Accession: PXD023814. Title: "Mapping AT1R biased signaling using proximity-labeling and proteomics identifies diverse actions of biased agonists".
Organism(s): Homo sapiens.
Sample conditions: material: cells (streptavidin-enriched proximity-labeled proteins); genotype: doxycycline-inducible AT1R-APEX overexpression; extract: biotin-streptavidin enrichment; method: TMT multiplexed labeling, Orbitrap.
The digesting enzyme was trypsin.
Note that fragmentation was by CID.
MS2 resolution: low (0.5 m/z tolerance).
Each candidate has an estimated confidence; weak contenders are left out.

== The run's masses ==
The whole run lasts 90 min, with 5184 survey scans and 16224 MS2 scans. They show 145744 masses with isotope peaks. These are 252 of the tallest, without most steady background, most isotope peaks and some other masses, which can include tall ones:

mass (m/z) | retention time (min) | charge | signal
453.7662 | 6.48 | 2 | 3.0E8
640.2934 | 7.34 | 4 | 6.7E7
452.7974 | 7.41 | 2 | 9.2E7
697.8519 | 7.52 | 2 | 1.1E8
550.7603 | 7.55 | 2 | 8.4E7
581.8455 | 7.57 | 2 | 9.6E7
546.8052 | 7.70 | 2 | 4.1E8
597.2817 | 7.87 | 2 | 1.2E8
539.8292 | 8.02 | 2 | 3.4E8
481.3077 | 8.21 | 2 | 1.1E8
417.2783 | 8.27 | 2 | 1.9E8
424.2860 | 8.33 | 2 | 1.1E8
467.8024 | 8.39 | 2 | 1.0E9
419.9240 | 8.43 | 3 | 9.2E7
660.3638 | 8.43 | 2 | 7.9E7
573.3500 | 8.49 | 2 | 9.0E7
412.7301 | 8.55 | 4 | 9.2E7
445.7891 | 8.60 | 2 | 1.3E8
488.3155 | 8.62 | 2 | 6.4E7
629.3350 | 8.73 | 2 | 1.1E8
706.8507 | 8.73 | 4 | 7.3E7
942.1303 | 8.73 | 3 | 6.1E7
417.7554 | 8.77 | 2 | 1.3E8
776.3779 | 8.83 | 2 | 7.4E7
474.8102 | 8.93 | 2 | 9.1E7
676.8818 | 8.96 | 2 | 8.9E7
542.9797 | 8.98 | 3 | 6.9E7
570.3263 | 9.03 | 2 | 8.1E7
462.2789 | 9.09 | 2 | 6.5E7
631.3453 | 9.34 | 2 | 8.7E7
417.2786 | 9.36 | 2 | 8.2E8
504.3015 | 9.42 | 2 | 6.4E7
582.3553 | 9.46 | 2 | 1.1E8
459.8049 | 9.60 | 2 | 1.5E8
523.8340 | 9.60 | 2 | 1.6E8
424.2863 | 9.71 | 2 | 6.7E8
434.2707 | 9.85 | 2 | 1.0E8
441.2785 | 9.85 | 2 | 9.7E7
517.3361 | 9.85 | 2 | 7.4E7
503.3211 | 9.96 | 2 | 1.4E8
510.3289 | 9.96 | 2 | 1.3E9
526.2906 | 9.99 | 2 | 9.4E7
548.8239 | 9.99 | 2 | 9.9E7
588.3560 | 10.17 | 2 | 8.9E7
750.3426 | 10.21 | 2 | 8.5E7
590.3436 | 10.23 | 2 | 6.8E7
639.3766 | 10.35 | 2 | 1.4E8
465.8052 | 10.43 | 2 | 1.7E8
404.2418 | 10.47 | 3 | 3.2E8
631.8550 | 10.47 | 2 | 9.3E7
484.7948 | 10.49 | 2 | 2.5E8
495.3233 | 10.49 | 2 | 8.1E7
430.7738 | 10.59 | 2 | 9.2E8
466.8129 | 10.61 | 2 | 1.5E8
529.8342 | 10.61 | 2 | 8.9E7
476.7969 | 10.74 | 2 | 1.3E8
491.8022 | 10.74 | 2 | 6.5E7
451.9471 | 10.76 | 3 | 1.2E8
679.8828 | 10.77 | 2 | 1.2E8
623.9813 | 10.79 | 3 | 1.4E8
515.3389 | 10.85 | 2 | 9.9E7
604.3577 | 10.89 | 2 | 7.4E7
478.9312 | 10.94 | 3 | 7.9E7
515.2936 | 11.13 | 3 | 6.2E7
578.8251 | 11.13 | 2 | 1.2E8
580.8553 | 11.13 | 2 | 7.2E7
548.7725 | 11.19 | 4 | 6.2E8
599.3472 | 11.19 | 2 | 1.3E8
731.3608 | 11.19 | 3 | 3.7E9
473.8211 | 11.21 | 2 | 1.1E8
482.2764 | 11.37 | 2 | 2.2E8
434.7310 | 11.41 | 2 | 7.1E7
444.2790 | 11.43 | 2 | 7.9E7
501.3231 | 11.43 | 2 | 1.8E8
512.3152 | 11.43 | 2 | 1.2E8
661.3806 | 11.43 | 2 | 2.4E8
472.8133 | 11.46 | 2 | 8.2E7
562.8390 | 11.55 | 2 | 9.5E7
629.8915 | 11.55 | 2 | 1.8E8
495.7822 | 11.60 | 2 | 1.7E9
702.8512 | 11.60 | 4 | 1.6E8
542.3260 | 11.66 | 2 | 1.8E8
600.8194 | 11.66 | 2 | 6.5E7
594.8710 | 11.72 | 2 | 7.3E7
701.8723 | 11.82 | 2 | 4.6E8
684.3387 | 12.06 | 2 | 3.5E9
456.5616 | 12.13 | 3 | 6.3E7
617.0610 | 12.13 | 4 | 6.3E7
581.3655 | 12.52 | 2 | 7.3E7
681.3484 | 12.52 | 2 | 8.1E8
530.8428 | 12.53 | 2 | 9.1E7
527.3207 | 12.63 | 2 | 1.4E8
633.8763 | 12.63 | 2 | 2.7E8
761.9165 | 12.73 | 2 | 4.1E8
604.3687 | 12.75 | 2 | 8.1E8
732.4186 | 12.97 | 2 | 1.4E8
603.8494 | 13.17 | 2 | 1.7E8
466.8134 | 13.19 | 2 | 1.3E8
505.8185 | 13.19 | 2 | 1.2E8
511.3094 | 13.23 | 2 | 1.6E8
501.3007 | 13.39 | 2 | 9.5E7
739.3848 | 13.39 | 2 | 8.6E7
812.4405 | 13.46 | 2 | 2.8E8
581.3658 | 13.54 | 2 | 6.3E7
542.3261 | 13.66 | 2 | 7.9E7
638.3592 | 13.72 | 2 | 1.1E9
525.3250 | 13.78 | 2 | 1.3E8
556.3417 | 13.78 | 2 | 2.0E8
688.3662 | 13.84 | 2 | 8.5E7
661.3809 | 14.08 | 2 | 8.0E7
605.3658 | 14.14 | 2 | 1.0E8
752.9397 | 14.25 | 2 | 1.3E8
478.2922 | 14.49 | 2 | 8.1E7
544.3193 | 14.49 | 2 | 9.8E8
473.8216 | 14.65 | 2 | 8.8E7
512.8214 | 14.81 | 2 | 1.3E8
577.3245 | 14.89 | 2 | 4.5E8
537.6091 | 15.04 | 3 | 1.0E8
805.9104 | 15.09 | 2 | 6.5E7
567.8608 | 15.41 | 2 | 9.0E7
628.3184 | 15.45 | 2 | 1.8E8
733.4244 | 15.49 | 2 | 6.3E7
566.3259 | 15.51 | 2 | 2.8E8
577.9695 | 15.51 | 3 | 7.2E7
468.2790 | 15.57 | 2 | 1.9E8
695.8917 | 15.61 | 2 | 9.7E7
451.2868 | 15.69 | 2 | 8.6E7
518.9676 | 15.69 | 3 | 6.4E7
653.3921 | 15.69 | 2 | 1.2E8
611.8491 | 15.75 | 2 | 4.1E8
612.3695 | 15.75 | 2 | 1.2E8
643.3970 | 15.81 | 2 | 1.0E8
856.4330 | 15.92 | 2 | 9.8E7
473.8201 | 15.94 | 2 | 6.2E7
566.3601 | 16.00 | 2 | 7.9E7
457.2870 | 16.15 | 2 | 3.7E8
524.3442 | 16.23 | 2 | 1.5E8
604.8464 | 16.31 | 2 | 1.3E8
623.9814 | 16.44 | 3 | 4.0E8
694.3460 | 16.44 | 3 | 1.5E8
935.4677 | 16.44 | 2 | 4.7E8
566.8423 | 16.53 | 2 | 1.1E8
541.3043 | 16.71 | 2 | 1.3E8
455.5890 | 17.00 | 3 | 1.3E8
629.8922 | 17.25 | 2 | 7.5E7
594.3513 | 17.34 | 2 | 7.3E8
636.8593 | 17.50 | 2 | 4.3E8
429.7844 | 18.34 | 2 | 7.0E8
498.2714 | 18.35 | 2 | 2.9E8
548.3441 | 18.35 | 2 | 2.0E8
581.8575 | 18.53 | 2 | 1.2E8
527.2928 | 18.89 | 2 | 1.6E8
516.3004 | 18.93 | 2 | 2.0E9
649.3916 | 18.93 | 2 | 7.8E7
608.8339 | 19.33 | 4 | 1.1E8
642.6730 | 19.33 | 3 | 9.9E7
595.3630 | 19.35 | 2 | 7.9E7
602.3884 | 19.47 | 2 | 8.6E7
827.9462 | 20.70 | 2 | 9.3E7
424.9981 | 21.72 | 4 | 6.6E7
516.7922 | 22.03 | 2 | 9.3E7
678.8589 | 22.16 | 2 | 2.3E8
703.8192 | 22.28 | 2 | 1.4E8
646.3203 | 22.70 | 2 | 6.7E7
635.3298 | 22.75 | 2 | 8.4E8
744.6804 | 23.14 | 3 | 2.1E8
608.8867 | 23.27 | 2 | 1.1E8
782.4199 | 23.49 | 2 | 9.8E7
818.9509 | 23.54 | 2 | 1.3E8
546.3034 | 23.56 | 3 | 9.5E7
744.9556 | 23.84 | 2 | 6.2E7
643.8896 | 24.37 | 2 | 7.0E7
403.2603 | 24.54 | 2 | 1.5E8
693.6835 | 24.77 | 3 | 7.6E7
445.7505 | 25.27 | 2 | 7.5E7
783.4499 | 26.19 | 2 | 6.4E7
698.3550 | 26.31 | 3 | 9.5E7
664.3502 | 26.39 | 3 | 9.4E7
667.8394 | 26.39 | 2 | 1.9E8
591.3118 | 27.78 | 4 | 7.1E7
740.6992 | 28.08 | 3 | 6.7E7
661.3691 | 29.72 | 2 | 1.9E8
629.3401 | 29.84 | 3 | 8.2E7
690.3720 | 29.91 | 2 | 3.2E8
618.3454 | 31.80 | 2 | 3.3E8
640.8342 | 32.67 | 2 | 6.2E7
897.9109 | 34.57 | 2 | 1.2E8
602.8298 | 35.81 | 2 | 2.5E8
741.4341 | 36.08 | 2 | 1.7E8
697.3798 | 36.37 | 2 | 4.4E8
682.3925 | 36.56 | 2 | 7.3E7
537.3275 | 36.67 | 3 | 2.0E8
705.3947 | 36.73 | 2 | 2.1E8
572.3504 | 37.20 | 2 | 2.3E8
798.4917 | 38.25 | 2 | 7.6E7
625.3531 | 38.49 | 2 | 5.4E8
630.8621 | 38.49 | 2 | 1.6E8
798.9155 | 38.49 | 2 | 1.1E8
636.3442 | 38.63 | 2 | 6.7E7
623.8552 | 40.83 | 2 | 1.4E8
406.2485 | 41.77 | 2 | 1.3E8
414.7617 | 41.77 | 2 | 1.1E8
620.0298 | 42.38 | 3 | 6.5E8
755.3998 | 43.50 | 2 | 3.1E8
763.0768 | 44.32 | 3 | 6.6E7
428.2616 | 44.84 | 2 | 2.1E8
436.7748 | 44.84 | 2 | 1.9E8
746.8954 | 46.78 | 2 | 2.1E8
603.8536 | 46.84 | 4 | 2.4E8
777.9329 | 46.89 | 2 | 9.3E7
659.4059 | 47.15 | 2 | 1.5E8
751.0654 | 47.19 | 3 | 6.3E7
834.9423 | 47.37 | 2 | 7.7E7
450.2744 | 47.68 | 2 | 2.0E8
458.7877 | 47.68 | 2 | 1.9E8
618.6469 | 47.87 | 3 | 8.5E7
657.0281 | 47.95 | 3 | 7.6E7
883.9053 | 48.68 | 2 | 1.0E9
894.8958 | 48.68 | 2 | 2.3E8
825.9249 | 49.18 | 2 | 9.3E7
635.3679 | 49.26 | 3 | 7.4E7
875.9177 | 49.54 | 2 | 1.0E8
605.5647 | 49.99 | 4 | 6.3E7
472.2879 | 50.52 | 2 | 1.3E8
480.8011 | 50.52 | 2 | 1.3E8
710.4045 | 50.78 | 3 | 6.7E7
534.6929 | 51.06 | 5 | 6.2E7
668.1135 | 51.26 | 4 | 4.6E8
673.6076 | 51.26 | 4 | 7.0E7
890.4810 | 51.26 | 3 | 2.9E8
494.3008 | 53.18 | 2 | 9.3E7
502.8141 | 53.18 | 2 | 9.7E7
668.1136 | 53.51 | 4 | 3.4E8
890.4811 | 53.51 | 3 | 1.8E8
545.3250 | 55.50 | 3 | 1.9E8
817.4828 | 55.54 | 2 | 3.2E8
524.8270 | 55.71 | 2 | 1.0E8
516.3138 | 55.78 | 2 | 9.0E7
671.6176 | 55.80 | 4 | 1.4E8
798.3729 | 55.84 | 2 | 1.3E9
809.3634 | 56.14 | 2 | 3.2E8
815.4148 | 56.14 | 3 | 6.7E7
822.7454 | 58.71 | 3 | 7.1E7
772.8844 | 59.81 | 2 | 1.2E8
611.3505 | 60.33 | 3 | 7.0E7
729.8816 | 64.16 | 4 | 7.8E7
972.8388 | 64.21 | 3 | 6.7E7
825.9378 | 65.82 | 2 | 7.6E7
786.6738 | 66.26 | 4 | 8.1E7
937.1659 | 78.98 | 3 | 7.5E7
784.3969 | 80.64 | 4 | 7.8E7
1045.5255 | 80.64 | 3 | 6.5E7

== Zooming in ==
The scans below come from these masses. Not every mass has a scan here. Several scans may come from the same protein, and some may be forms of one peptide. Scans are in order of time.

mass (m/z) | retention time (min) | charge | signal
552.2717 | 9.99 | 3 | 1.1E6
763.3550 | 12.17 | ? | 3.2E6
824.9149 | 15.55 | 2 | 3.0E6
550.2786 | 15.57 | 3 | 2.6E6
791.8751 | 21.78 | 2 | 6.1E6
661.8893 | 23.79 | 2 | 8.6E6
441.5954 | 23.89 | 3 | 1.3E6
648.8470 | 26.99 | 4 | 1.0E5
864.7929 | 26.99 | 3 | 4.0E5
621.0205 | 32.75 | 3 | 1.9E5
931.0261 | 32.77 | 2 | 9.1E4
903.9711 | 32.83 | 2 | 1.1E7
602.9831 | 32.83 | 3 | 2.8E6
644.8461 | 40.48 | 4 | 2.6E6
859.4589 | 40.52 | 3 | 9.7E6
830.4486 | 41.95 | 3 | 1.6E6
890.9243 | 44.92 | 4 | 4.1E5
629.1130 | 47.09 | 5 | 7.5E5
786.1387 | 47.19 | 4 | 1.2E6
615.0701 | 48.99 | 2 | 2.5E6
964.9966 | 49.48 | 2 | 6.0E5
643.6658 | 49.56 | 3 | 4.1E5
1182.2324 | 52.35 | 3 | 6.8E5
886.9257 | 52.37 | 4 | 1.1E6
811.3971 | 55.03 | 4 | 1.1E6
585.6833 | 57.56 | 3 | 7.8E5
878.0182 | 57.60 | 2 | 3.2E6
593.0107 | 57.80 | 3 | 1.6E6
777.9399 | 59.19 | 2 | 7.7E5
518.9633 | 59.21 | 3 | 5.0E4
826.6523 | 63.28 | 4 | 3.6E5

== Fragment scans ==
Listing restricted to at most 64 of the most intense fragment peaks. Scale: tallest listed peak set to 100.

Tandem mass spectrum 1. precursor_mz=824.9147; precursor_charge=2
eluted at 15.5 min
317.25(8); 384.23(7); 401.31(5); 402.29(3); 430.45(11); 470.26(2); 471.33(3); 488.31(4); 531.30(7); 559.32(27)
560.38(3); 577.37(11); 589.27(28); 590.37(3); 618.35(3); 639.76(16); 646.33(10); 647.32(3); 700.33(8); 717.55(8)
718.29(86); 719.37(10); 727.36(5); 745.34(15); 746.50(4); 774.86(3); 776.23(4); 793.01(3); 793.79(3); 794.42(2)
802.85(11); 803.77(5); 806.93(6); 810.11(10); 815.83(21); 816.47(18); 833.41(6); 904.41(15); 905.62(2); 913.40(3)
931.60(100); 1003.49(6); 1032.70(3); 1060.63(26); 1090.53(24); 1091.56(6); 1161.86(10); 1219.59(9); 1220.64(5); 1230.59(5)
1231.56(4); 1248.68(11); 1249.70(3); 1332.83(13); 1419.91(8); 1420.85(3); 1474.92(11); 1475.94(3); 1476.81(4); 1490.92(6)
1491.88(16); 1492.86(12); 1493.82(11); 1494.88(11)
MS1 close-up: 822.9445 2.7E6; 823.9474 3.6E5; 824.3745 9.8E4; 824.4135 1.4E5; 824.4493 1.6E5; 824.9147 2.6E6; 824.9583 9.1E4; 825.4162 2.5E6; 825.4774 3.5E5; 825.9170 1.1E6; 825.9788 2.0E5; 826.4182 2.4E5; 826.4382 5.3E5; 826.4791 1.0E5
Peak identities:
- 317.25: b1
- 384.23: y3-17
- 401.31: y3
- 430.45: b2
- 470.26: y4-18
- 471.33: y4-17
- 488.31: y4
- 531.30: a3
- 559.32: b3
- 560.38: b3+i
- 589.27: y5
- 590.37: y5+i
- 618.35: a4
- 646.33: b4
- 647.32: b4+i
- 700.33: y6-18
- 717.55: a5
- 718.29: y6
- 719.37: y6+i
- 727.36: b5-18
- 745.34: b5
- 746.50: b5+i
- 815.83: prec-18(2+)
- 833.41: y7
- 904.41: y8
- 913.40: b7-18
- 931.60: b7
- 1003.49: y9
- 1060.63: b8
- 1090.53: y10
- 1091.56: y10+i
- 1161.86: b9
- 1219.59: y11
- 1230.59: b10-18
- 1231.56: b10-18+i
- 1248.68: b10
- 1249.70: b10+i
- 1332.83: y12
- 1474.92: b12
- 1475.94: b12+i
Candidate sequences:
  (tmt)-SLESVADETSPER 0.99
From: Biotin--protein ligase (HLCS, P50747)

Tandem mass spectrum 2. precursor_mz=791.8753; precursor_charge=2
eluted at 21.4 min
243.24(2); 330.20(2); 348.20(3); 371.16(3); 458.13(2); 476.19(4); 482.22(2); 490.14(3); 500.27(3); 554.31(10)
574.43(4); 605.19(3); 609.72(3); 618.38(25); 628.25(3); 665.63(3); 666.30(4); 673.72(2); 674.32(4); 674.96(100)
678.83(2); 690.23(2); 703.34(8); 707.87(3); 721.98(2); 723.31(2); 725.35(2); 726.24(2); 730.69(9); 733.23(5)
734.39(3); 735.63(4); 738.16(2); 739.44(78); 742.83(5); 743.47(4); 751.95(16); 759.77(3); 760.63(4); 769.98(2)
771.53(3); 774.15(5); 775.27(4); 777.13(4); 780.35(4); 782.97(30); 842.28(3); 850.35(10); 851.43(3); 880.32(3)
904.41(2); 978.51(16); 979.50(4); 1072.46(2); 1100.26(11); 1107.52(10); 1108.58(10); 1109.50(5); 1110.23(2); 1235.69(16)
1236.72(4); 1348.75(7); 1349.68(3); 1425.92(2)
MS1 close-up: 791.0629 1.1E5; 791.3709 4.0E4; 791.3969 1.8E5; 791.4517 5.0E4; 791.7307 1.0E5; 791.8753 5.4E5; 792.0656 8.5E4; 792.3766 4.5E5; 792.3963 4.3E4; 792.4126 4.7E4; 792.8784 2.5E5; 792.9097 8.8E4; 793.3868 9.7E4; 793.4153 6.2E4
Peak identities:
- 330.20: y3-18
- 348.20: y3
- 476.19: y4
- 574.43: b3
- 605.19: y5
- 703.34: b4
- 733.23: y6
- 734.39: y6+i
- 782.97: prec-18(2+)
- 850.35: b5
- 851.43: b5+i
- 880.32: y7
- 978.51: b6
- 979.50: b6+i
- 1107.52: b7
- 1235.69: b8
- 1236.72: b8+i
- 1348.75: b9
- 1349.68: b9+i
Candidate sequences:
  (tmt)-SEQEFQEQLES 0.99
From: Methylcrotonoyl-CoA carboxylase subunit alpha, mitochondrial (MCCC1, Q96RQ3)

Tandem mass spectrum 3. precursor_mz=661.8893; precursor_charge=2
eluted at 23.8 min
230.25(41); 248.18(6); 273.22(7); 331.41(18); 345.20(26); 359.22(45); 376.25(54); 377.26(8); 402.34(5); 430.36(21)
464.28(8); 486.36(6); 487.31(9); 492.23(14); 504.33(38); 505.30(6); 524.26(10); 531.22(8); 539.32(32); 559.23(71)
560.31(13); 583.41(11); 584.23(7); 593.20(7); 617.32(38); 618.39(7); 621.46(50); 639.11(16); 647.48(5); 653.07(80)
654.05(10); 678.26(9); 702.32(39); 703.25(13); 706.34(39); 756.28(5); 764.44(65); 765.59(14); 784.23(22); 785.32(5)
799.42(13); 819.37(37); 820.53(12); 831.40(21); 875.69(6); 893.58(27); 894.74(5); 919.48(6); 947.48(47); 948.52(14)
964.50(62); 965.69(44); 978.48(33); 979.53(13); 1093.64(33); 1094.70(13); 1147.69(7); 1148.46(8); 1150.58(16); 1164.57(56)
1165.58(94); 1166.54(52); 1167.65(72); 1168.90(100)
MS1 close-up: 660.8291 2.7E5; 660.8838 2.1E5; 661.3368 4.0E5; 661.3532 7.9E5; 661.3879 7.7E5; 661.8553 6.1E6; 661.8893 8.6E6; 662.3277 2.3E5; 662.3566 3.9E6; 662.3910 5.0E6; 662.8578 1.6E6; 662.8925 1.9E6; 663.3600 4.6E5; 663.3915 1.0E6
Peak identities:
- 359.22: b1
- 376.25: y1
- 377.26: y1+i
- 402.34: a2
- 430.36: b2
- 486.36: y2-18
- 487.31: y2-17
- 504.33: y2
- 505.30: y2+i
- 531.22: a3
- 559.23: b3
- 560.31: b3+i
- 617.32: y3
- 618.39: y3+i
- 653.07: prec-18(2+)
- 706.34: b4
- 764.44: y4
- 765.59: y4+i
- 819.37: b5
- 820.53: b5+i
- 893.58: y5
- 894.74: y5+i
- 919.48: a6
- 947.48: b6
- 948.52: b6+i
- 964.50: y6
- 965.69: y6+i
Candidate sequences:
  (tmt)-EAEFLQK(tmt) 0.99
From: Isoform 2 of Phosphatidylinositol 4-phosphate 5-kinase type-1 alpha (PIP5K1A, Q99755-2) (or a close relative)

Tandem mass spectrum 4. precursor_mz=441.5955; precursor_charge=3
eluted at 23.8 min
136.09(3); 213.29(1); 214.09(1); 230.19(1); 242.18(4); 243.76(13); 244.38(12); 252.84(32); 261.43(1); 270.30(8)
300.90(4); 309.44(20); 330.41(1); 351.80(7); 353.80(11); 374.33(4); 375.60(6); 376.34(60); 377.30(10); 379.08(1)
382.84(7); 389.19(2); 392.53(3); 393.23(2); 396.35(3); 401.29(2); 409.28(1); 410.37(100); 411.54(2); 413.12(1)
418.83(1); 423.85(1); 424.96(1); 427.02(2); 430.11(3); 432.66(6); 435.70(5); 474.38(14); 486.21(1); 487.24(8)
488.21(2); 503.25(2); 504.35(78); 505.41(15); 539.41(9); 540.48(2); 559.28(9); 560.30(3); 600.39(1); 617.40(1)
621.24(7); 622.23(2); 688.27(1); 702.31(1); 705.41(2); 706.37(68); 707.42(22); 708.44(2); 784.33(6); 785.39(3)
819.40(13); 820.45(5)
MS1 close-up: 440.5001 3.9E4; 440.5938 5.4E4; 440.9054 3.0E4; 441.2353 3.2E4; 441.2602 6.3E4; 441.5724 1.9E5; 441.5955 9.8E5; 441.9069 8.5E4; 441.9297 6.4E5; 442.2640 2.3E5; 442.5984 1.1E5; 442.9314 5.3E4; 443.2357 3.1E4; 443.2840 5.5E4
The same neutral mass as scan 3, at another charge and at about the same time. Shared peaks include that scan's b2, b3, b4, b5, y1 and y2.
Peak identities:
- 252.84: y2(2+)
- 309.44: y3(2+)
- 353.80: b4(2+)
- 376.34: y1
- 377.30: y1+i
- 382.84: y4(2+)
- 410.37: b5(2+)
- 430.11: b2
- 474.38: b6(2+)
- 504.35: y2
- 505.41: y2+i
- 559.28: b3
- 560.30: b3+i
- 706.37: b4
- 707.42: b4+i
- 819.40: b5
- 820.45: b5+i
Candidate sequences:
  (tmt)-EAEFLQK(tmt) 0.95
From: Isoform 2 of Phosphatidylinositol 4-phosphate 5-kinase type-1 alpha (PIP5K1A, Q99755-2) (or a close relative)

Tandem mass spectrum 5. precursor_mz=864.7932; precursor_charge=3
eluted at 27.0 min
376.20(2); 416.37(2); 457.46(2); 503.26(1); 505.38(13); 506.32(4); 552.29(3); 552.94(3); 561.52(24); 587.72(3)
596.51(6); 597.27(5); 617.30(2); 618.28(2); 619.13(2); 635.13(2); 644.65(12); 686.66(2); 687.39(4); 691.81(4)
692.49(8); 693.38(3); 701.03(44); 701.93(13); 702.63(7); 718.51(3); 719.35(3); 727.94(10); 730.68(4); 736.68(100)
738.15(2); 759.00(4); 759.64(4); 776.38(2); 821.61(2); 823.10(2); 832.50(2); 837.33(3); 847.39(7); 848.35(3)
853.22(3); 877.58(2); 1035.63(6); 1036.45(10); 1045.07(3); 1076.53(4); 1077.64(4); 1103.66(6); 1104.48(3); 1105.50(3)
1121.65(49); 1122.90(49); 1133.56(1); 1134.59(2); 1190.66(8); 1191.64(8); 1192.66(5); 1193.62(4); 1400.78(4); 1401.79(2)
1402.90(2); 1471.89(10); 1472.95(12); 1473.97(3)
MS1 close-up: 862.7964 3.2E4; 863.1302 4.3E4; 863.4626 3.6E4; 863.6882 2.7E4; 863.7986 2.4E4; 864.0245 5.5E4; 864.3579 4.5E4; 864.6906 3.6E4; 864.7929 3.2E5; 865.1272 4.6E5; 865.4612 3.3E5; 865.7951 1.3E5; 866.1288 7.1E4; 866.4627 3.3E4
Peak identities:
- 416.37: b2
- 505.38: y2
- 506.32: y2+i
- 561.52: y8(2+)
- 644.65: b11(2+) or y10-18(2+)
- 701.03: b12(2+)
- 718.51: b5
- 730.68: y12(2+)
- 736.68: b13(2+)
- 759.00: y13(2+)
- 847.39: b6
- 848.35: b6+i
- 877.58: y6
- 1035.63: b19-18(2+)
- 1036.45: y18-18(2+) or b19-17(2+)
- 1076.53: b8
- 1103.66: y8-18
- 1104.48: y8-18+i
- 1121.65: y8
- 1190.66: b10
- 1400.78: b12
- 1401.79: b12+i
- 1471.89: b13
Candidate sequences:
  (tmt)-SVSSQETQGGPLAPM(ox)TGTIEK(tmt) 0.98
From: Methylcrotonoyl-CoA carboxylase subunit alpha, mitochondrial (MCCC1, Q96RQ3)

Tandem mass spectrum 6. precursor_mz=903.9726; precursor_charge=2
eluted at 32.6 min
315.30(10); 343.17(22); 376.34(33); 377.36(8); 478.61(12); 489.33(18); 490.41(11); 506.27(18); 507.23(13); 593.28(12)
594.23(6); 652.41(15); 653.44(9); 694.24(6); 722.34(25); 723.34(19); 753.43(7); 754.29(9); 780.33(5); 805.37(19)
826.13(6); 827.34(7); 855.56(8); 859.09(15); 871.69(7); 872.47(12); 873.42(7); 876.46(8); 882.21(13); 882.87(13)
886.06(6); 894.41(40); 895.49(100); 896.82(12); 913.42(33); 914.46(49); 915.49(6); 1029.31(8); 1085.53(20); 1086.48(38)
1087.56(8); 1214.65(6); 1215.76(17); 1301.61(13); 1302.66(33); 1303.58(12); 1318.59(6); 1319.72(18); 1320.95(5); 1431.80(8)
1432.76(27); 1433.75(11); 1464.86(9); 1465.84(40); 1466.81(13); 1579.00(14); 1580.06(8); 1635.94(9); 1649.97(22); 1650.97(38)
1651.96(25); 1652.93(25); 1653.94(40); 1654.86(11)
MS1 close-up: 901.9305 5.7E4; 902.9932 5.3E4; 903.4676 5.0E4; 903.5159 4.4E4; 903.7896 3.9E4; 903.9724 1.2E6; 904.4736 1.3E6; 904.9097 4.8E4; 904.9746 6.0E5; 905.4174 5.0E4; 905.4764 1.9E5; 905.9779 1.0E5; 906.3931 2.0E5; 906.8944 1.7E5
Peak identities:
- 315.30: a1
- 343.17: b1
- 376.34: y1
- 377.36: y1+i
- 489.33: y2
- 506.27: b2
- 593.28: b3
- 594.23: b3+i
- 652.41: y3
- 694.24: a4
- 722.34: b4
- 753.43: y4
- 876.46: b6-18
- 894.41: b6
- 913.42: y5
- 1085.53: y7
- 1214.65: y8
- 1301.61: y9
- 1318.59: b9
- 1431.80: b10
Candidate sequences:
  (tmt)-LYSEGDC(cam)TYLK(tmt) 0.99
From: Methylcrotonoyl-CoA carboxylase subunit alpha, mitochondrial (MCCC1, Q96RQ3)

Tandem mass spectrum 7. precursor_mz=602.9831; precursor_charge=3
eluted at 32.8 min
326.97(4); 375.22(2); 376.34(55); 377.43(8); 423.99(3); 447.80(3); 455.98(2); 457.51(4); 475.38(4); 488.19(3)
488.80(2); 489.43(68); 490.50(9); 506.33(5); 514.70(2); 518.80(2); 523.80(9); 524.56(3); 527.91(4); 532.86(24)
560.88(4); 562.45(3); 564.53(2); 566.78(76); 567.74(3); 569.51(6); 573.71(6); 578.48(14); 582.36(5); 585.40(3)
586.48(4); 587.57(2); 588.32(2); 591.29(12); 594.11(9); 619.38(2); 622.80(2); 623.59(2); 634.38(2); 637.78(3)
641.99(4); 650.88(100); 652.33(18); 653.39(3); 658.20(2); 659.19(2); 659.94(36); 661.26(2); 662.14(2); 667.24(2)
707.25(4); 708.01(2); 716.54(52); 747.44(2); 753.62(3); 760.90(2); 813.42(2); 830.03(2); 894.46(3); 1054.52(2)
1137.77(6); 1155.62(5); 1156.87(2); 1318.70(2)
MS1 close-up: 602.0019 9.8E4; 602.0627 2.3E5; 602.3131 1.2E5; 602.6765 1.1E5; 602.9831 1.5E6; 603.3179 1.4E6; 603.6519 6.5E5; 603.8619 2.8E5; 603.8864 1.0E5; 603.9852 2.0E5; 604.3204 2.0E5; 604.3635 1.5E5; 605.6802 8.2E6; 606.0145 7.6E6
The same neutral mass as scan 6, in a different charge state and at about the same time. The peaks in common include that scan's b2, b6, b9, y1, y2, y3 and y4.
Peak identities:
- 376.34: y1
- 377.43: y1+i
- 447.80: b6(2+)
- 457.51: y5(2+)
- 489.43: y2
- 490.50: y2+i
- 506.33: b2
- 527.91: b7(2+)
- 578.48: b8(2+)
- 650.88: b9-18(2+)
- 652.33: y3
- 653.39: y3+i
- 659.94: b9(2+)
- 716.54: b10(2+)
- 753.62: y4
- 894.46: b6
- 1054.52: b7
- 1155.62: b8
- 1318.70: b9
Candidate sequences:
  (tmt)-LYSEGDC(cam)TYLK(tmt) 0.99
From: Methylcrotonoyl-CoA carboxylase subunit alpha, mitochondrial (MCCC1, Q96RQ3)

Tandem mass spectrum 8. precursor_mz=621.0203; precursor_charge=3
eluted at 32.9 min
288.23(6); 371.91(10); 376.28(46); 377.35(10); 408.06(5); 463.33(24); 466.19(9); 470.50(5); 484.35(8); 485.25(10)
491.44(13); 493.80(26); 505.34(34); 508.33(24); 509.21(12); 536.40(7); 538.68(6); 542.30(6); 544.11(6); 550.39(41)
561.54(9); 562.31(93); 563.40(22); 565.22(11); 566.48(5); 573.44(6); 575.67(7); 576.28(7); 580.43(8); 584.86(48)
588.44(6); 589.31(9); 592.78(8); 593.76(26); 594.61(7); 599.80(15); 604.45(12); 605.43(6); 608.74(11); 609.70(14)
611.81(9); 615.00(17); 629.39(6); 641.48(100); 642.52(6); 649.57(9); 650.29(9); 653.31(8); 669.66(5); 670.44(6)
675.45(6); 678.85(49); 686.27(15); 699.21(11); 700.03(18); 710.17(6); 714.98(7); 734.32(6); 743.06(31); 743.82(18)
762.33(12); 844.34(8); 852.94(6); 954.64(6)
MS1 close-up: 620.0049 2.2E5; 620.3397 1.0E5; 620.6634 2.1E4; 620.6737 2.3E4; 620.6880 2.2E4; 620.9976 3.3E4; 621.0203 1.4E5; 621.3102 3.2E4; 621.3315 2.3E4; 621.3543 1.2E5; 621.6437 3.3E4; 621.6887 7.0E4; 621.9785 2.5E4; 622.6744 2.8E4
Peak identities:
- 376.28: y1
- 377.35: y1+i
- 493.80: b7(2+)
- 505.34: y2
- 550.39: b8(2+)
- 562.31: y3
- 563.40: y3+i
- 573.44: b3
- 584.86: b9-18(2+)
- 588.44: y9(2+)
- 593.76: b9(2+)
- 615.00: prec-18(3+)
- 641.48: b10-18(2+)
- 650.29: b10(2+)
- 675.45: y4
- 678.85: b11(2+)
- 686.27: b4 or y11-18(2+)
- 734.32: b12-18(2+)
- 762.33: y5
Candidate sequences:
  (tmt)-QNTIENGLSLGEK(tmt) 0.99
From: Zinc finger FYVE domain-containing protein 16 (ZFYVE16, Q7Z3T8)

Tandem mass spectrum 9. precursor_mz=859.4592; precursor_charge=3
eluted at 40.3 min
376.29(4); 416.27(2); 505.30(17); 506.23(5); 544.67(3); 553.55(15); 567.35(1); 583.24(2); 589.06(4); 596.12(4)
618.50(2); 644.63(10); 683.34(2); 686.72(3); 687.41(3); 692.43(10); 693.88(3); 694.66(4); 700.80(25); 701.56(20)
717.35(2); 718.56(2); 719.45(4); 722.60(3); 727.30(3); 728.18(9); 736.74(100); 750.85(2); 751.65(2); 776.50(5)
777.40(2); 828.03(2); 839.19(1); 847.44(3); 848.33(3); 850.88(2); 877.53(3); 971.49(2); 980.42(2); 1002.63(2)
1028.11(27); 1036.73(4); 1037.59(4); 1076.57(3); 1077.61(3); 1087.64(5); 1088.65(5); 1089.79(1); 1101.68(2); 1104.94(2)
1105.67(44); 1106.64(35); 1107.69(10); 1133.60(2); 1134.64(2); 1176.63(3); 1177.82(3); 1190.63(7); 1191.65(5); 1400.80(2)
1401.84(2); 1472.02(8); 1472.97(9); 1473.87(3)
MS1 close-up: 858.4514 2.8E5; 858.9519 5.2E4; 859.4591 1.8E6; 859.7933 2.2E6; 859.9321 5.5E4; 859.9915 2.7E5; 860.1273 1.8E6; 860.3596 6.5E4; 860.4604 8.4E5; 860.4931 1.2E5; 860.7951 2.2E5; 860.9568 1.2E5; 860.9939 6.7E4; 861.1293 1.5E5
Against scan 5, the neutral mass is about 16.00 Da lighter. The peaks in common include scan 5's b6, b8, b10, b12, b12(2+), b13(2+), y2 and y6. Shifted by that mass, divided by the ion's charge: that scan's y8 to 1105.67, y8(2+) to 553.55, y12(2+) to 722.60.
Peak identities:
- 376.29: y1
- 416.27: b2
- 505.30: y2
- 506.23: y2+i
- 553.55: y8(2+)
- 618.50: y3
- 644.63: b11(2+)
- 693.88: y11(2+)
- 700.80: b12(2+)
- 718.56: b5
- 719.45: y4
- 722.60: y12(2+)
- 736.74: b13(2+)
- 776.50: y5
- 777.40: y5+i
- 847.44: b6
- 877.53: y6
- 1036.73: b19(2+)
- 1076.57: b8
- 1077.61: b8+i
- 1087.64: y8-18
- 1088.65: y8-17
- 1089.79: y8-17+i
- 1105.67: y8
- 1106.64: y8+i
- 1133.60: b9
- 1134.64: b9+i
- 1176.63: y9
- 1190.63: b10
- 1191.65: b10+i
- 1400.80: b12
- 1401.84: b12+i
Candidate sequences:
  (tmt)-SVSSQETQGGPLAPMTGTIEK(tmt) 0.99
From: Methylcrotonoyl-CoA carboxylase subunit alpha, mitochondrial (MCCC1, Q96RQ3)

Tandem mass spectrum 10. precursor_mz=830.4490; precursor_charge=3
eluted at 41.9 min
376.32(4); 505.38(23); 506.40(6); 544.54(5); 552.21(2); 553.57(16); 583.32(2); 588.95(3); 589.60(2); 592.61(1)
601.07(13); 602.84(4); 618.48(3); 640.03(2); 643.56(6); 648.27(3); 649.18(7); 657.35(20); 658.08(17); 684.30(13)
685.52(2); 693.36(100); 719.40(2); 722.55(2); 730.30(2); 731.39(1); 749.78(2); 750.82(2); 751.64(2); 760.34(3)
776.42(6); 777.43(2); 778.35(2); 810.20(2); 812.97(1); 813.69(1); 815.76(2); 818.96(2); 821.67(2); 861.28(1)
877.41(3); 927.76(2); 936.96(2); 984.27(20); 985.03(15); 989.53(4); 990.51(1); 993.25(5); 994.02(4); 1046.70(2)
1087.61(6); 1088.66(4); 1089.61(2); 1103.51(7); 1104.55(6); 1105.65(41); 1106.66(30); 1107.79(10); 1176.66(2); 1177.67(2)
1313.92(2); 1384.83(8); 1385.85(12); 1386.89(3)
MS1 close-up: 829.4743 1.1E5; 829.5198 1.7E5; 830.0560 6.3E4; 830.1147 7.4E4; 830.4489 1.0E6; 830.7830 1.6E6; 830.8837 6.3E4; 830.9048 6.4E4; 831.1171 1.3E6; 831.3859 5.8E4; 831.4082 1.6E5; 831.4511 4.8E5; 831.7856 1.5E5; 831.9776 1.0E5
Against scan 9, this peptide measures about 87.03 Da lighter. Recurring here: that scan's y1, y2, y3, y4, y5, y8, y8(2+) and y12(2+). Moved by the same mass, divided by the ion's charge: scan 9's b6 to 760.34 (b5 here), b8 to 989.53 (b7 here), b9 to 1046.70 (b8 here), b10 to 1103.51 (b9 here), b11(2+) to 601.07 (b10(2+) here).
Peak identities:
- 376.32: y1
- 505.38: y2
- 506.40: y2+i
- 553.57: y8(2+)
- 588.95: y9(2+)
- 601.07: b10(2+)
- 618.48: y3
- 657.35: b11(2+)
- 693.36: b12(2+)
- 719.40: y4
- 722.55: y12(2+)
- 760.34: b5
- 776.42: y5
- 777.43: y5+i
- 984.27: b18-18(2+)
- 989.53: b7
- 990.51: b7+i
- 993.25: b18(2+)
- 1046.70: b8
- 1087.61: y8-18
- 1103.51: b9
- 1104.55: b9+i
- 1105.65: y8
- 1106.66: y8+i
- 1384.83: b12
Candidate sequences:
  (tmt)-VSSQETQGGPLAPMTGTIEK(tmt) 0.99
From: Methylcrotonoyl-CoA carboxylase subunit alpha, mitochondrial (MCCC1, Q96RQ3)

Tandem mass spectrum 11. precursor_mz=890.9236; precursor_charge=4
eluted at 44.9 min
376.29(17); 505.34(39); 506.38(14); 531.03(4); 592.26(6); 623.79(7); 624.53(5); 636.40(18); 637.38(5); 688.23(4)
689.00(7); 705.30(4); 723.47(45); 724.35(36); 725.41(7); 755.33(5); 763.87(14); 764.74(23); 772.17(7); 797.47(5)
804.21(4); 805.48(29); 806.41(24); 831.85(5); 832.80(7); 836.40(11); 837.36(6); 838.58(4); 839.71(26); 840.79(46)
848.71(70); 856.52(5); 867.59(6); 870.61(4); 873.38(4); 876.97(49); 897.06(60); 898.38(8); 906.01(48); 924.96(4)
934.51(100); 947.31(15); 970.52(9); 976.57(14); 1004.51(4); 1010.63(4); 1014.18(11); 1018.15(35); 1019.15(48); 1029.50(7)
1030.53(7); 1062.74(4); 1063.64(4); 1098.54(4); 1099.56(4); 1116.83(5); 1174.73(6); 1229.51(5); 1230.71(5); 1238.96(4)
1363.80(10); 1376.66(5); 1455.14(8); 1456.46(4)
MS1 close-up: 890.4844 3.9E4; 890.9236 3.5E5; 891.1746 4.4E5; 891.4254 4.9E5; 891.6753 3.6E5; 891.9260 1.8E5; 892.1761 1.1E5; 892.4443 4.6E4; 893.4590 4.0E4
Peak identities:
- 376.29: y1
- 505.34: y2
- 506.38: y2+i
- 623.79: b9(2+)
- 636.40: y3
- 637.38: y3+i
- 705.30: y4-18
- 723.47: y4
- 763.87: y11(2+)
- 805.48: b12(2+)
- 836.40: y5
- 837.36: y5+i
- 848.71: b13(2+)
- 867.59: y14-18(2+)
- 976.57: y16(2+)
- 1018.15: b17(2+)
Candidate sequences:
  (tmt)-NSMHVDM(ox)ADEAYSIGPAPSQQSYLSMEK(tmt) 0.45
  (tmt)-NSM(ox)HVDMADEAYSIGPAPSQQSYLSMEK(tmt) 0.45
The peaks do not settle the modification site.
From: Methylcrotonoyl-CoA carboxylase subunit alpha, mitochondrial (MCCC1, Q96RQ3)

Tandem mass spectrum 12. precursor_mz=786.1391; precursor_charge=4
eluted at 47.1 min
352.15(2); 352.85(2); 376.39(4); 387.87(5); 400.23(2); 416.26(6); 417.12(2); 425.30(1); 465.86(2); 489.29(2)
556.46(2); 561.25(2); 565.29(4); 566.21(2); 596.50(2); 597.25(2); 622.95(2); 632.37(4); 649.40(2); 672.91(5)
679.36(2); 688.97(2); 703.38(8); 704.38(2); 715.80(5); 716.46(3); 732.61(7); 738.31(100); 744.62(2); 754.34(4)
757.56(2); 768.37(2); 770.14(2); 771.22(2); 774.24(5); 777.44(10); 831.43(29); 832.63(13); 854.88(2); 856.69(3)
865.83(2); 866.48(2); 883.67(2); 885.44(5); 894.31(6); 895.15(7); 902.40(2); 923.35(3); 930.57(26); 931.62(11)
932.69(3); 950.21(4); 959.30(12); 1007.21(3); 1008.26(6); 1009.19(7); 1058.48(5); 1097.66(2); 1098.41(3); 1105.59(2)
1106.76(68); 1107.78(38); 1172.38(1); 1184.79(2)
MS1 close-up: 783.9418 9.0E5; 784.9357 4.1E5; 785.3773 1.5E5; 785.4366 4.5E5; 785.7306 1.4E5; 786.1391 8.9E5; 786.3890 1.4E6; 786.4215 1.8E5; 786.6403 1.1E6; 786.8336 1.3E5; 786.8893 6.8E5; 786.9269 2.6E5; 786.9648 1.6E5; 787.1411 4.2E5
Peak identities: no ion series assigned
Candidate sequences: not identified

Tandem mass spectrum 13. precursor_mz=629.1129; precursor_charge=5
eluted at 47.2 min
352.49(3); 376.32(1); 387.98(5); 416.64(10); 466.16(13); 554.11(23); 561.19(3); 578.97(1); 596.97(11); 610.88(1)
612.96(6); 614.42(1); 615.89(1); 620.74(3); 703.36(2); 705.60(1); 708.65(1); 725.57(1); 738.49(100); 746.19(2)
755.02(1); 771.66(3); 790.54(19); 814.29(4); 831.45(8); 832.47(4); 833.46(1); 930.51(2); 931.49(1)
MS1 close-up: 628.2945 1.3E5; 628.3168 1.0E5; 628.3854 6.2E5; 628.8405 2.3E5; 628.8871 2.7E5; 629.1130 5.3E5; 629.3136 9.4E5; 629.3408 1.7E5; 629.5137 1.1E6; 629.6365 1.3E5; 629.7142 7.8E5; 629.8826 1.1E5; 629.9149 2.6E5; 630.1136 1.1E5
Peak identities:
- 554.11: y7(2+)
- 561.19: b3
- 596.97: y13(3+)
- 703.36: b5
- 738.49: y17(3+)
- 831.45: b7
- 832.47: b7+i
- 930.51: b8
- 931.49: b8+i
Candidate sequences:
  (tmt)-SIMAAAGVPVVEGYHGEDQSDQC(cam)LK(tmt) plus a sodium ion in place of a proton (+21.982 Da), site not determined 0.40
  something else 0.60
From: Methylcrotonoyl-CoA carboxylase subunit alpha, mitochondrial (MCCC1, Q96RQ3), if the peptide is right

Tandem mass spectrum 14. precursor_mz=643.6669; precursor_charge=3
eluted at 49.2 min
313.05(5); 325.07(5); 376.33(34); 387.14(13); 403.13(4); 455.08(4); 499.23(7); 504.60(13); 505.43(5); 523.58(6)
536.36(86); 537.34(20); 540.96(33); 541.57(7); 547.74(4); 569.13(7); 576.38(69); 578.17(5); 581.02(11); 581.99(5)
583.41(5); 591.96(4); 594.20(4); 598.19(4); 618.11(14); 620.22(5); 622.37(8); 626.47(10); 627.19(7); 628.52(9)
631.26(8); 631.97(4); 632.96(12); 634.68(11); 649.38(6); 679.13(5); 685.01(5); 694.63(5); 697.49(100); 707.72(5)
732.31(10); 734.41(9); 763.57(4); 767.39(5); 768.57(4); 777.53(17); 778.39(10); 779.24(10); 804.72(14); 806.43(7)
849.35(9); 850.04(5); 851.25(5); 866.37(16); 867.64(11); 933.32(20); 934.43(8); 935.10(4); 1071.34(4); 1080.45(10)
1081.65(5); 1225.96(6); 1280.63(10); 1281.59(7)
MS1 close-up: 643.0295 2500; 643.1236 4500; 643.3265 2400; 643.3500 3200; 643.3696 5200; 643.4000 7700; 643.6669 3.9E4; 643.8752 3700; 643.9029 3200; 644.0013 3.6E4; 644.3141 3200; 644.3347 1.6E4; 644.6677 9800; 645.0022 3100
Peak identities:
- 376.33: y1
- 536.36: y2
- 537.34: y2+i
- 540.96: b7(2+)
- 576.38: b8(2+)
- 649.38: y3
- 697.49: b10(2+)
- 777.53: b11(2+)
- 849.35: y5
- 933.32: b6
- 934.43: b6+i
- 1080.45: b7
- 1081.65: b7+i
- 1280.63: b9
- 1281.59: b9+i
Candidate sequences:
  (tmt)-LSENMEFAELC(cam)K(tmt) 0.99
From: Methylcrotonoyl-CoA carboxylase subunit alpha, mitochondrial (MCCC1, Q96RQ3)

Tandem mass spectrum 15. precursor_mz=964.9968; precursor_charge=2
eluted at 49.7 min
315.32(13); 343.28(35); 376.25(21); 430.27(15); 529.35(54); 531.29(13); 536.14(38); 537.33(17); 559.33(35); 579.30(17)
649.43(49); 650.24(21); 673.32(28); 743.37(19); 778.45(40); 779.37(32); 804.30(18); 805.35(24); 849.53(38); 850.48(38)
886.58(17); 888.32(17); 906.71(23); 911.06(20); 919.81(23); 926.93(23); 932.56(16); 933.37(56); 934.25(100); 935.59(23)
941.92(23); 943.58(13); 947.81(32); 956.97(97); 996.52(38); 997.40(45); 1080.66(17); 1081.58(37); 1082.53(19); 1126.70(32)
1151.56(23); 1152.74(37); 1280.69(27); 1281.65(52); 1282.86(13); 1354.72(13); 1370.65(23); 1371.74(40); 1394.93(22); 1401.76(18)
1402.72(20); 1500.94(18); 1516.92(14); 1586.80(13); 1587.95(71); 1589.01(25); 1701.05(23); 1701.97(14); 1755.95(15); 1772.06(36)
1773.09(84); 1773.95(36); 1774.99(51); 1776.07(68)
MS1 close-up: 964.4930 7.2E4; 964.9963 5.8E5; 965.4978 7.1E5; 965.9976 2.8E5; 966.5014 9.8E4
The same neutral mass as scan 14, at another charge and at about the same time. The peaks in common include that scan's b6, b7, b9, y1, y2, y3 and y5.
Peak identities:
- 315.32: a1
- 343.28: b1
- 376.25: y1
- 430.27: b2
- 531.29: a3
- 536.14: y2
- 537.33: y2+i
- 559.33: b3
- 649.43: y3
- 650.24: y3+i
- 673.32: b4
- 778.45: y4
- 804.30: b5
- 849.53: y5
- 933.37: b6
- 956.97: prec-17(2+)
- 996.52: y6
- 1080.66: b7
- 1151.56: b8
- 1280.69: b9
- 1370.65: y9
- 1586.80: y11
Candidate sequences:
  (tmt)-LSENMEFAELC(cam)K(tmt) 0.99
From: Methylcrotonoyl-CoA carboxylase subunit alpha, mitochondrial (MCCC1, Q96RQ3)

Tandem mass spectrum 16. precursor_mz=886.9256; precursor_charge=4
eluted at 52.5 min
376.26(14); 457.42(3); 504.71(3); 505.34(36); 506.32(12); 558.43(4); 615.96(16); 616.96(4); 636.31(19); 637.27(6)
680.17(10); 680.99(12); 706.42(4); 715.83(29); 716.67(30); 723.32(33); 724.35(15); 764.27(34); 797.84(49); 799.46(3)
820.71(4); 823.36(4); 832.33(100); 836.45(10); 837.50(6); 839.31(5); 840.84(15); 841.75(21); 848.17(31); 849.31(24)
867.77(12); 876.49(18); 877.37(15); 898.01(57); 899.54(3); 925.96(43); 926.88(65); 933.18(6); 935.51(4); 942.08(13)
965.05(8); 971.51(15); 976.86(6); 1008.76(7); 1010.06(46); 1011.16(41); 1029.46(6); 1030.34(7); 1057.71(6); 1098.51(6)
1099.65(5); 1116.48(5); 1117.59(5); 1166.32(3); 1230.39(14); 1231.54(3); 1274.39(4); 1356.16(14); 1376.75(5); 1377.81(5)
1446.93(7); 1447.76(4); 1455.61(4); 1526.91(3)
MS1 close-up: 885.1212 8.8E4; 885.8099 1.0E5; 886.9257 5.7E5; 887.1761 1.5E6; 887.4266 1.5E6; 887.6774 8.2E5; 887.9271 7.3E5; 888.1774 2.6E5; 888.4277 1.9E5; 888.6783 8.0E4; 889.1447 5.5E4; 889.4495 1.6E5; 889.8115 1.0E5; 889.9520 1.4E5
Peak identities:
- 376.26: y1
- 457.42: b6(2+)
- 505.34: y2
- 506.32: y2+i
- 558.43: b8(2+)
- 615.96: b9(2+)
- 636.31: y3
- 637.27: y3+i
- 680.17: b10(2+)
- 715.83: b11(2+) or y10(2+)
- 723.32: y4
- 724.35: y4+i
- 797.84: b12(2+)
- 799.46: y12(2+)
- 836.45: y5
- 837.50: y5+i
- 840.84: b13(2+)
- 848.17: y13(2+)
- 876.49: y14(2+)
- 925.96: b15(2+)
- 933.18: y15(2+)
- 1010.06: b17(2+)
- 1098.51: b8-17
- 1099.65: b8-17+i
- 1230.39: b9 or b21(2+)
- 1455.61: b25(2+)
Candidate sequences:
  (tmt)-NSMHVDMADEAYSIGPAPSQQSYLSMEK(tmt) 0.99
From: Methylcrotonoyl-CoA carboxylase subunit alpha, mitochondrial (MCCC1, Q96RQ3)

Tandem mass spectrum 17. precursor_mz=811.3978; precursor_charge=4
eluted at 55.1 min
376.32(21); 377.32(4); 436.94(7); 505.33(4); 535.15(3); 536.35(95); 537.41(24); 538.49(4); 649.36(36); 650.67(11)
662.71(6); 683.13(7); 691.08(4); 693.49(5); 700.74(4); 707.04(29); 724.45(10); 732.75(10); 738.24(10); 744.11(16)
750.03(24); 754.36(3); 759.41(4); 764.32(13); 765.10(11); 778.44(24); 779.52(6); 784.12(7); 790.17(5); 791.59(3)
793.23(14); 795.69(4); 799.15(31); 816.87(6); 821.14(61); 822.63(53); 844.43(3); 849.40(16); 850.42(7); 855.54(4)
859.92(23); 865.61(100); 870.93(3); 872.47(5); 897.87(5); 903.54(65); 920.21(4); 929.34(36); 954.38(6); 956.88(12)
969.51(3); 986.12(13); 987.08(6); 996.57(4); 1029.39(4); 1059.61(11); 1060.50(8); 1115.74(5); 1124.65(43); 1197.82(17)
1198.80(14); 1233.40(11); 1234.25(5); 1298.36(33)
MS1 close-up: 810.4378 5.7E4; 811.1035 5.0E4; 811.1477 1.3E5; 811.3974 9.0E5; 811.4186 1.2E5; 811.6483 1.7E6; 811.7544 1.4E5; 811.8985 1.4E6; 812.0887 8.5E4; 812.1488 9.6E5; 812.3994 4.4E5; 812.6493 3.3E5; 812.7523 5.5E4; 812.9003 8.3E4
Against scan 15, this peptide measures about 1313.58 Da heavier. Recurring here: scan 15's y1, y2, y3, y4, y5 and y6.
Peak identities:
- 376.32: y1
- 377.32: y1+i
- 505.33: b8(2+)
- 536.35: y2
- 537.41: y2+i
- 649.36: y3
- 691.08: b12(2+)
- 759.41: b6
- 764.32: b13(2+)
- 778.44: y4
- 779.52: y4+i
- 821.14: b14(2+)
- 849.40: y5
- 850.42: y5+i
- 872.47: b7
- 929.34: b16(2+)
- 986.12: b17(2+)
- 996.57: y6
- 1059.61: b18(2+)
- 1197.82: b20(2+)
- 1233.40: b21(2+)
Candidate sequences:
  (tmt)-TSAAQAIHPGC(cam)GFLSENM(ox)EFAELC(cam)K(tmt) 0.99
From: Methylcrotonoyl-CoA carboxylase subunit alpha, mitochondrial (MCCC1, Q96RQ3)

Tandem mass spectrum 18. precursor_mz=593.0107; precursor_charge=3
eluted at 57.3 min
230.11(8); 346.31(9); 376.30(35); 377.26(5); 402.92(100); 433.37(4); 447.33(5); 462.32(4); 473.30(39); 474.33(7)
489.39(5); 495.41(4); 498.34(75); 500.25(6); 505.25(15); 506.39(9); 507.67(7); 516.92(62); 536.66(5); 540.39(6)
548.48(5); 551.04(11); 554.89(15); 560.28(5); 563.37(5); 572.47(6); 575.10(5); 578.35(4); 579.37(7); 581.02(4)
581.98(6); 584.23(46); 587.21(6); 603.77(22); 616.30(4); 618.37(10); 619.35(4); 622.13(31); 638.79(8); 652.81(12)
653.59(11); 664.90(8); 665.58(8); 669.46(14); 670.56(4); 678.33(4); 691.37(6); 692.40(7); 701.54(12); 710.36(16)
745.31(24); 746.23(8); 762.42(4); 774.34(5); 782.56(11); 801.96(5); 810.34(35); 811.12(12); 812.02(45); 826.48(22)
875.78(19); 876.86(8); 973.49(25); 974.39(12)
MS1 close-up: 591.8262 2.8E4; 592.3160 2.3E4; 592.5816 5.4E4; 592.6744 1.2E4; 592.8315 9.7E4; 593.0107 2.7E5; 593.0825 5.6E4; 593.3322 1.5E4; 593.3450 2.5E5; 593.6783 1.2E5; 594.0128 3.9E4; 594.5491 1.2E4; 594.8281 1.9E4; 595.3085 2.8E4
Peak identities: no ion series assigned
Candidate sequences: unassigned

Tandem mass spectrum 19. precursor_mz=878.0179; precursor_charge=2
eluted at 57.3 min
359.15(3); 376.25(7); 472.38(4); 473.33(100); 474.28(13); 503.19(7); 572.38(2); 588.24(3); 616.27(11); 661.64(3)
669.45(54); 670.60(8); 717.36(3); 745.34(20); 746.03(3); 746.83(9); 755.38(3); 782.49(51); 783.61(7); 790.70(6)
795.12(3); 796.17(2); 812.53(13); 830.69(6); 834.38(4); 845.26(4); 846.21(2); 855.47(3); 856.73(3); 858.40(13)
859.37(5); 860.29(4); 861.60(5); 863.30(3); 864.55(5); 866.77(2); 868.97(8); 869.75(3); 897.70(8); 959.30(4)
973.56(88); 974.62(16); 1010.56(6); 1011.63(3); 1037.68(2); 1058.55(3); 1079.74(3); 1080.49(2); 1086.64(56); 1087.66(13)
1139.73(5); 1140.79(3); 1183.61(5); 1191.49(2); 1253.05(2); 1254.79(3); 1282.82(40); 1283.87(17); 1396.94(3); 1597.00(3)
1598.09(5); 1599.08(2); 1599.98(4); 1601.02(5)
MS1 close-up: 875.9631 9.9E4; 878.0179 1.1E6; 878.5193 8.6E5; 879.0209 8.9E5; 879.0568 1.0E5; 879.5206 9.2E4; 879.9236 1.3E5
Peak identities:
- 376.25: y1
- 473.33: y2
- 474.28: y2+i
- 503.19: b3
- 572.38: y3
- 588.24: a4
- 616.27: b4
- 669.45: y4
- 717.36: a5
- 745.34: b5
- 782.49: y5
- 783.61: y5+i
- 858.40: b6
- 859.37: b6+i
- 868.97: prec-18(2+)
- 897.70: y6
- 973.56: b7
- 974.62: b7+i
- 1010.56: y7
- 1011.63: y7+i
- 1058.55: a8
- 1086.64: b8
- 1087.66: b8+i
- 1139.73: y8
- 1140.79: y8+i
- 1183.61: b9
- 1254.79: a10
- 1282.82: b10
- 1283.87: b10+i
- 1396.94: y11
Candidate sequences:
  (tmt)-EGSIEIDIPVPK(tmt) 0.99
From: Methylcrotonoyl-CoA carboxylase subunit alpha, mitochondrial (MCCC1, Q96RQ3)

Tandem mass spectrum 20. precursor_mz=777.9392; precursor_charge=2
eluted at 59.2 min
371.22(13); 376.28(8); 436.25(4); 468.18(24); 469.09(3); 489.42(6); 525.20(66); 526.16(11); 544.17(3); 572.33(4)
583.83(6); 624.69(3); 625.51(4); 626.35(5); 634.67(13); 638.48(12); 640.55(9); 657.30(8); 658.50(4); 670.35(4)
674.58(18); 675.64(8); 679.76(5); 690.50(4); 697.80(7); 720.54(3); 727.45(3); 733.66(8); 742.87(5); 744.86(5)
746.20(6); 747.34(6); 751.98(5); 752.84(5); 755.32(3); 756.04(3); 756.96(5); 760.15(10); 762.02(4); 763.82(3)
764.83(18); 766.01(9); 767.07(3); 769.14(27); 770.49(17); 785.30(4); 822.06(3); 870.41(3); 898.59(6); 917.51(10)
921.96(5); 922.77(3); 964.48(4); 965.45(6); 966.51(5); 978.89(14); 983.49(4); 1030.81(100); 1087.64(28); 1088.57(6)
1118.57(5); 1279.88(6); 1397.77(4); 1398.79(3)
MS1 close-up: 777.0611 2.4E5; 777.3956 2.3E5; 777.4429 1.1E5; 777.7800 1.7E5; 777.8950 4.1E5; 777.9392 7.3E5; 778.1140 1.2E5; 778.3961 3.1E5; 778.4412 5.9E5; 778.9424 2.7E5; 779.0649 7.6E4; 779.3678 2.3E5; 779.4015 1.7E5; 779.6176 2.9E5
Peak identities:
- 371.22: y4
- 468.18: y5
- 469.09: y5+i
- 525.20: y6
- 526.16: y6+i
- 544.17: b3
- 638.48: y7
- 640.55: b4-17
- 657.30: b4
- 658.50: b4+i
- 769.14: prec-18(2+)
- 770.49: b5
- 785.30: y8
- 898.59: y9
- 917.51: b6
- 1030.81: b7
- 1087.64: b8
- 1088.57: b8+i
Candidate sequences:
  (tmt)-QEGIIFIGPPPSA 0.99
From: Methylcrotonoyl-CoA carboxylase subunit alpha, mitochondrial (MCCC1, Q96RQ3)

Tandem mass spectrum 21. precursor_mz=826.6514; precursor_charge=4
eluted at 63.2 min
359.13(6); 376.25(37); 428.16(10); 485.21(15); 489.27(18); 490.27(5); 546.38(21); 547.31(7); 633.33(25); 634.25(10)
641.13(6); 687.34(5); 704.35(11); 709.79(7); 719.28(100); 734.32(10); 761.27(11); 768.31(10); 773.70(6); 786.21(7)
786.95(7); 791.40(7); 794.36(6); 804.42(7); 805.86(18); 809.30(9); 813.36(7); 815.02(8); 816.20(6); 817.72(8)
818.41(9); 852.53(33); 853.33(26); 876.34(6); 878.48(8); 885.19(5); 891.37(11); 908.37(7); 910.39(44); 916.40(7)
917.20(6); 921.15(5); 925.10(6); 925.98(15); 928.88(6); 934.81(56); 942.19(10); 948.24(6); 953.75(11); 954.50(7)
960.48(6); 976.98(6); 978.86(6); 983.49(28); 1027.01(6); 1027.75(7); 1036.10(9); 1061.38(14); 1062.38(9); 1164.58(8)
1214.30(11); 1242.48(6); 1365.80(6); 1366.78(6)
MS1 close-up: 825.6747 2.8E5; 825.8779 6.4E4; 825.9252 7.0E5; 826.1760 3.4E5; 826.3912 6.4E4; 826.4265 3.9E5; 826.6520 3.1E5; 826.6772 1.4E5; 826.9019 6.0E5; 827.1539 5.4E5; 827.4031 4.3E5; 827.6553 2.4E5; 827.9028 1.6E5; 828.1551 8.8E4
Peak identities:
- 359.13: b4
- 376.25: y1
- 428.16: b5-18
- 485.21: b6-18
- 489.27: y2
- 490.27: y2+i
- 546.38: y3
- 547.31: y3+i
- 633.33: y4
- 634.25: y4+i
- 704.35: y5
- 719.28: y12(2+)
- 734.32: b16-18(2+)
- 768.31: y13(2+)
- 791.40: y6
- 852.53: y15(2+)
- 878.48: y7
- 910.39: y16(2+)
- 934.81: b20(2+)
- 960.48: b11
- 983.49: y17(2+)
- 1027.01: y18(2+)
- 1164.58: b13
Candidate sequences:
  (ac)-ASASSGPSSSVGFSSFDPAVPSC(cam)TLSSASGIK(tmt) 0.99
From: Isoform 2 of Phosphatidylinositol 4-phosphate 5-kinase type-1 alpha (PIP5K1A, Q99755-2)

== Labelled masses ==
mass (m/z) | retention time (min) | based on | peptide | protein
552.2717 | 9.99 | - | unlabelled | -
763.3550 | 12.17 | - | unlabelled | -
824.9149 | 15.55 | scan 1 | (tmt)-SLESVADETSPER | HLCS
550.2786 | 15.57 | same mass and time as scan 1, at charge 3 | (tmt)-SLESVADETSPER | HLCS
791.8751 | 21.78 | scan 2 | (tmt)-SEQEFQEQLES | MCCC1
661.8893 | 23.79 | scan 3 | (tmt)-EAEFLQK(tmt) | PIP5K1A (or a close relative)
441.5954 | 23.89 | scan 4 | (tmt)-EAEFLQK(tmt) | PIP5K1A (or a close relative)
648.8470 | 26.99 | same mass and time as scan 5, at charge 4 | (tmt)-SVSSQETQGGPLAPM(ox)TGTIEK(tmt) | MCCC1
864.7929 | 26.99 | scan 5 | (tmt)-SVSSQETQGGPLAPM(ox)TGTIEK(tmt) | MCCC1
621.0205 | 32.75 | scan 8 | (tmt)-QNTIENGLSLGEK(tmt) | ZFYVE16
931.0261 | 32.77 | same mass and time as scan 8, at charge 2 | (tmt)-QNTIENGLSLGEK(tmt) | ZFYVE16
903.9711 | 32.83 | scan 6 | (tmt)-LYSEGDC(cam)TYLK(tmt) | MCCC1
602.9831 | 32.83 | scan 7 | (tmt)-LYSEGDC(cam)TYLK(tmt) | MCCC1
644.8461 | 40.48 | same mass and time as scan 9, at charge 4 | (tmt)-SVSSQETQGGPLAPMTGTIEK(tmt) | MCCC1
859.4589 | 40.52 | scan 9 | (tmt)-SVSSQETQGGPLAPMTGTIEK(tmt) | MCCC1
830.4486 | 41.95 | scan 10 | (tmt)-VSSQETQGGPLAPMTGTIEK(tmt) | MCCC1
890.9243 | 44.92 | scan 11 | (tmt)-NSMHVDM(ox)ADEAYSIGPAPSQQSYLSMEK(tmt) (site uncertain) | MCCC1
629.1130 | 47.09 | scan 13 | (tmt)-SIMAAAGVPVVEGYHGEDQSDQC(cam)LK(tmt) and a sodium ion in place of a proton (+21.982 Da), position not fixed by the fragments (only a guess) | MCCC1, if the peptide is right
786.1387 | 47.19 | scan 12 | unlabelled | -
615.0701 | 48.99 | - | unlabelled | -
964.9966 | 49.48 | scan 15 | (tmt)-LSENMEFAELC(cam)K(tmt) | MCCC1
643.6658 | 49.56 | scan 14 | (tmt)-LSENMEFAELC(cam)K(tmt) | MCCC1
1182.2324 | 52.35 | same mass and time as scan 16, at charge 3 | (tmt)-NSMHVDMADEAYSIGPAPSQQSYLSMEK(tmt) | MCCC1
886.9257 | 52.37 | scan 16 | (tmt)-NSMHVDMADEAYSIGPAPSQQSYLSMEK(tmt) | MCCC1
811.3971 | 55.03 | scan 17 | (tmt)-TSAAQAIHPGC(cam)GFLSENM(ox)EFAELC(cam)K(tmt) | MCCC1
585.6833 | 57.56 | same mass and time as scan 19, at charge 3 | (tmt)-EGSIEIDIPVPK(tmt) | MCCC1
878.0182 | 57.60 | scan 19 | (tmt)-EGSIEIDIPVPK(tmt) | MCCC1
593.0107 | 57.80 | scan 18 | unlabelled | -
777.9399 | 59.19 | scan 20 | (tmt)-QEGIIFIGPPPSA | MCCC1
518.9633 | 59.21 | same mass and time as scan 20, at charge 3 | (tmt)-QEGIIFIGPPPSA | MCCC1
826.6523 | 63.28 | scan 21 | (ac)-ASASSGPSSSVGFSSFDPAVPSC(cam)TLSSASGIK(tmt) | PIP5K1A

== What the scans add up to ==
- Scans 2, 5, 6, 7, 9, 10, 11, 14, 15, 16, 17, 19 and 20: 9 peptides of Methylcrotonoyl-CoA carboxylase subunit alpha, mitochondrial (MCCC1, Q96RQ3). These scans cover residues 85-112, 119-156, 220-230, 589-599, 624-635 and 639-659 of its 725 residues. Scan 13 may belong here too.
- Scans 3, 4 and 21: 2 peptides of Isoform 2 of Phosphatidylinositol 4-phosphate 5-kinase type-1 alpha (PIP5K1A, Q99755-2). These scans cover residues 2-33 and 187-193 of its 500 residues. 1 of the peptides could also come from a close relative.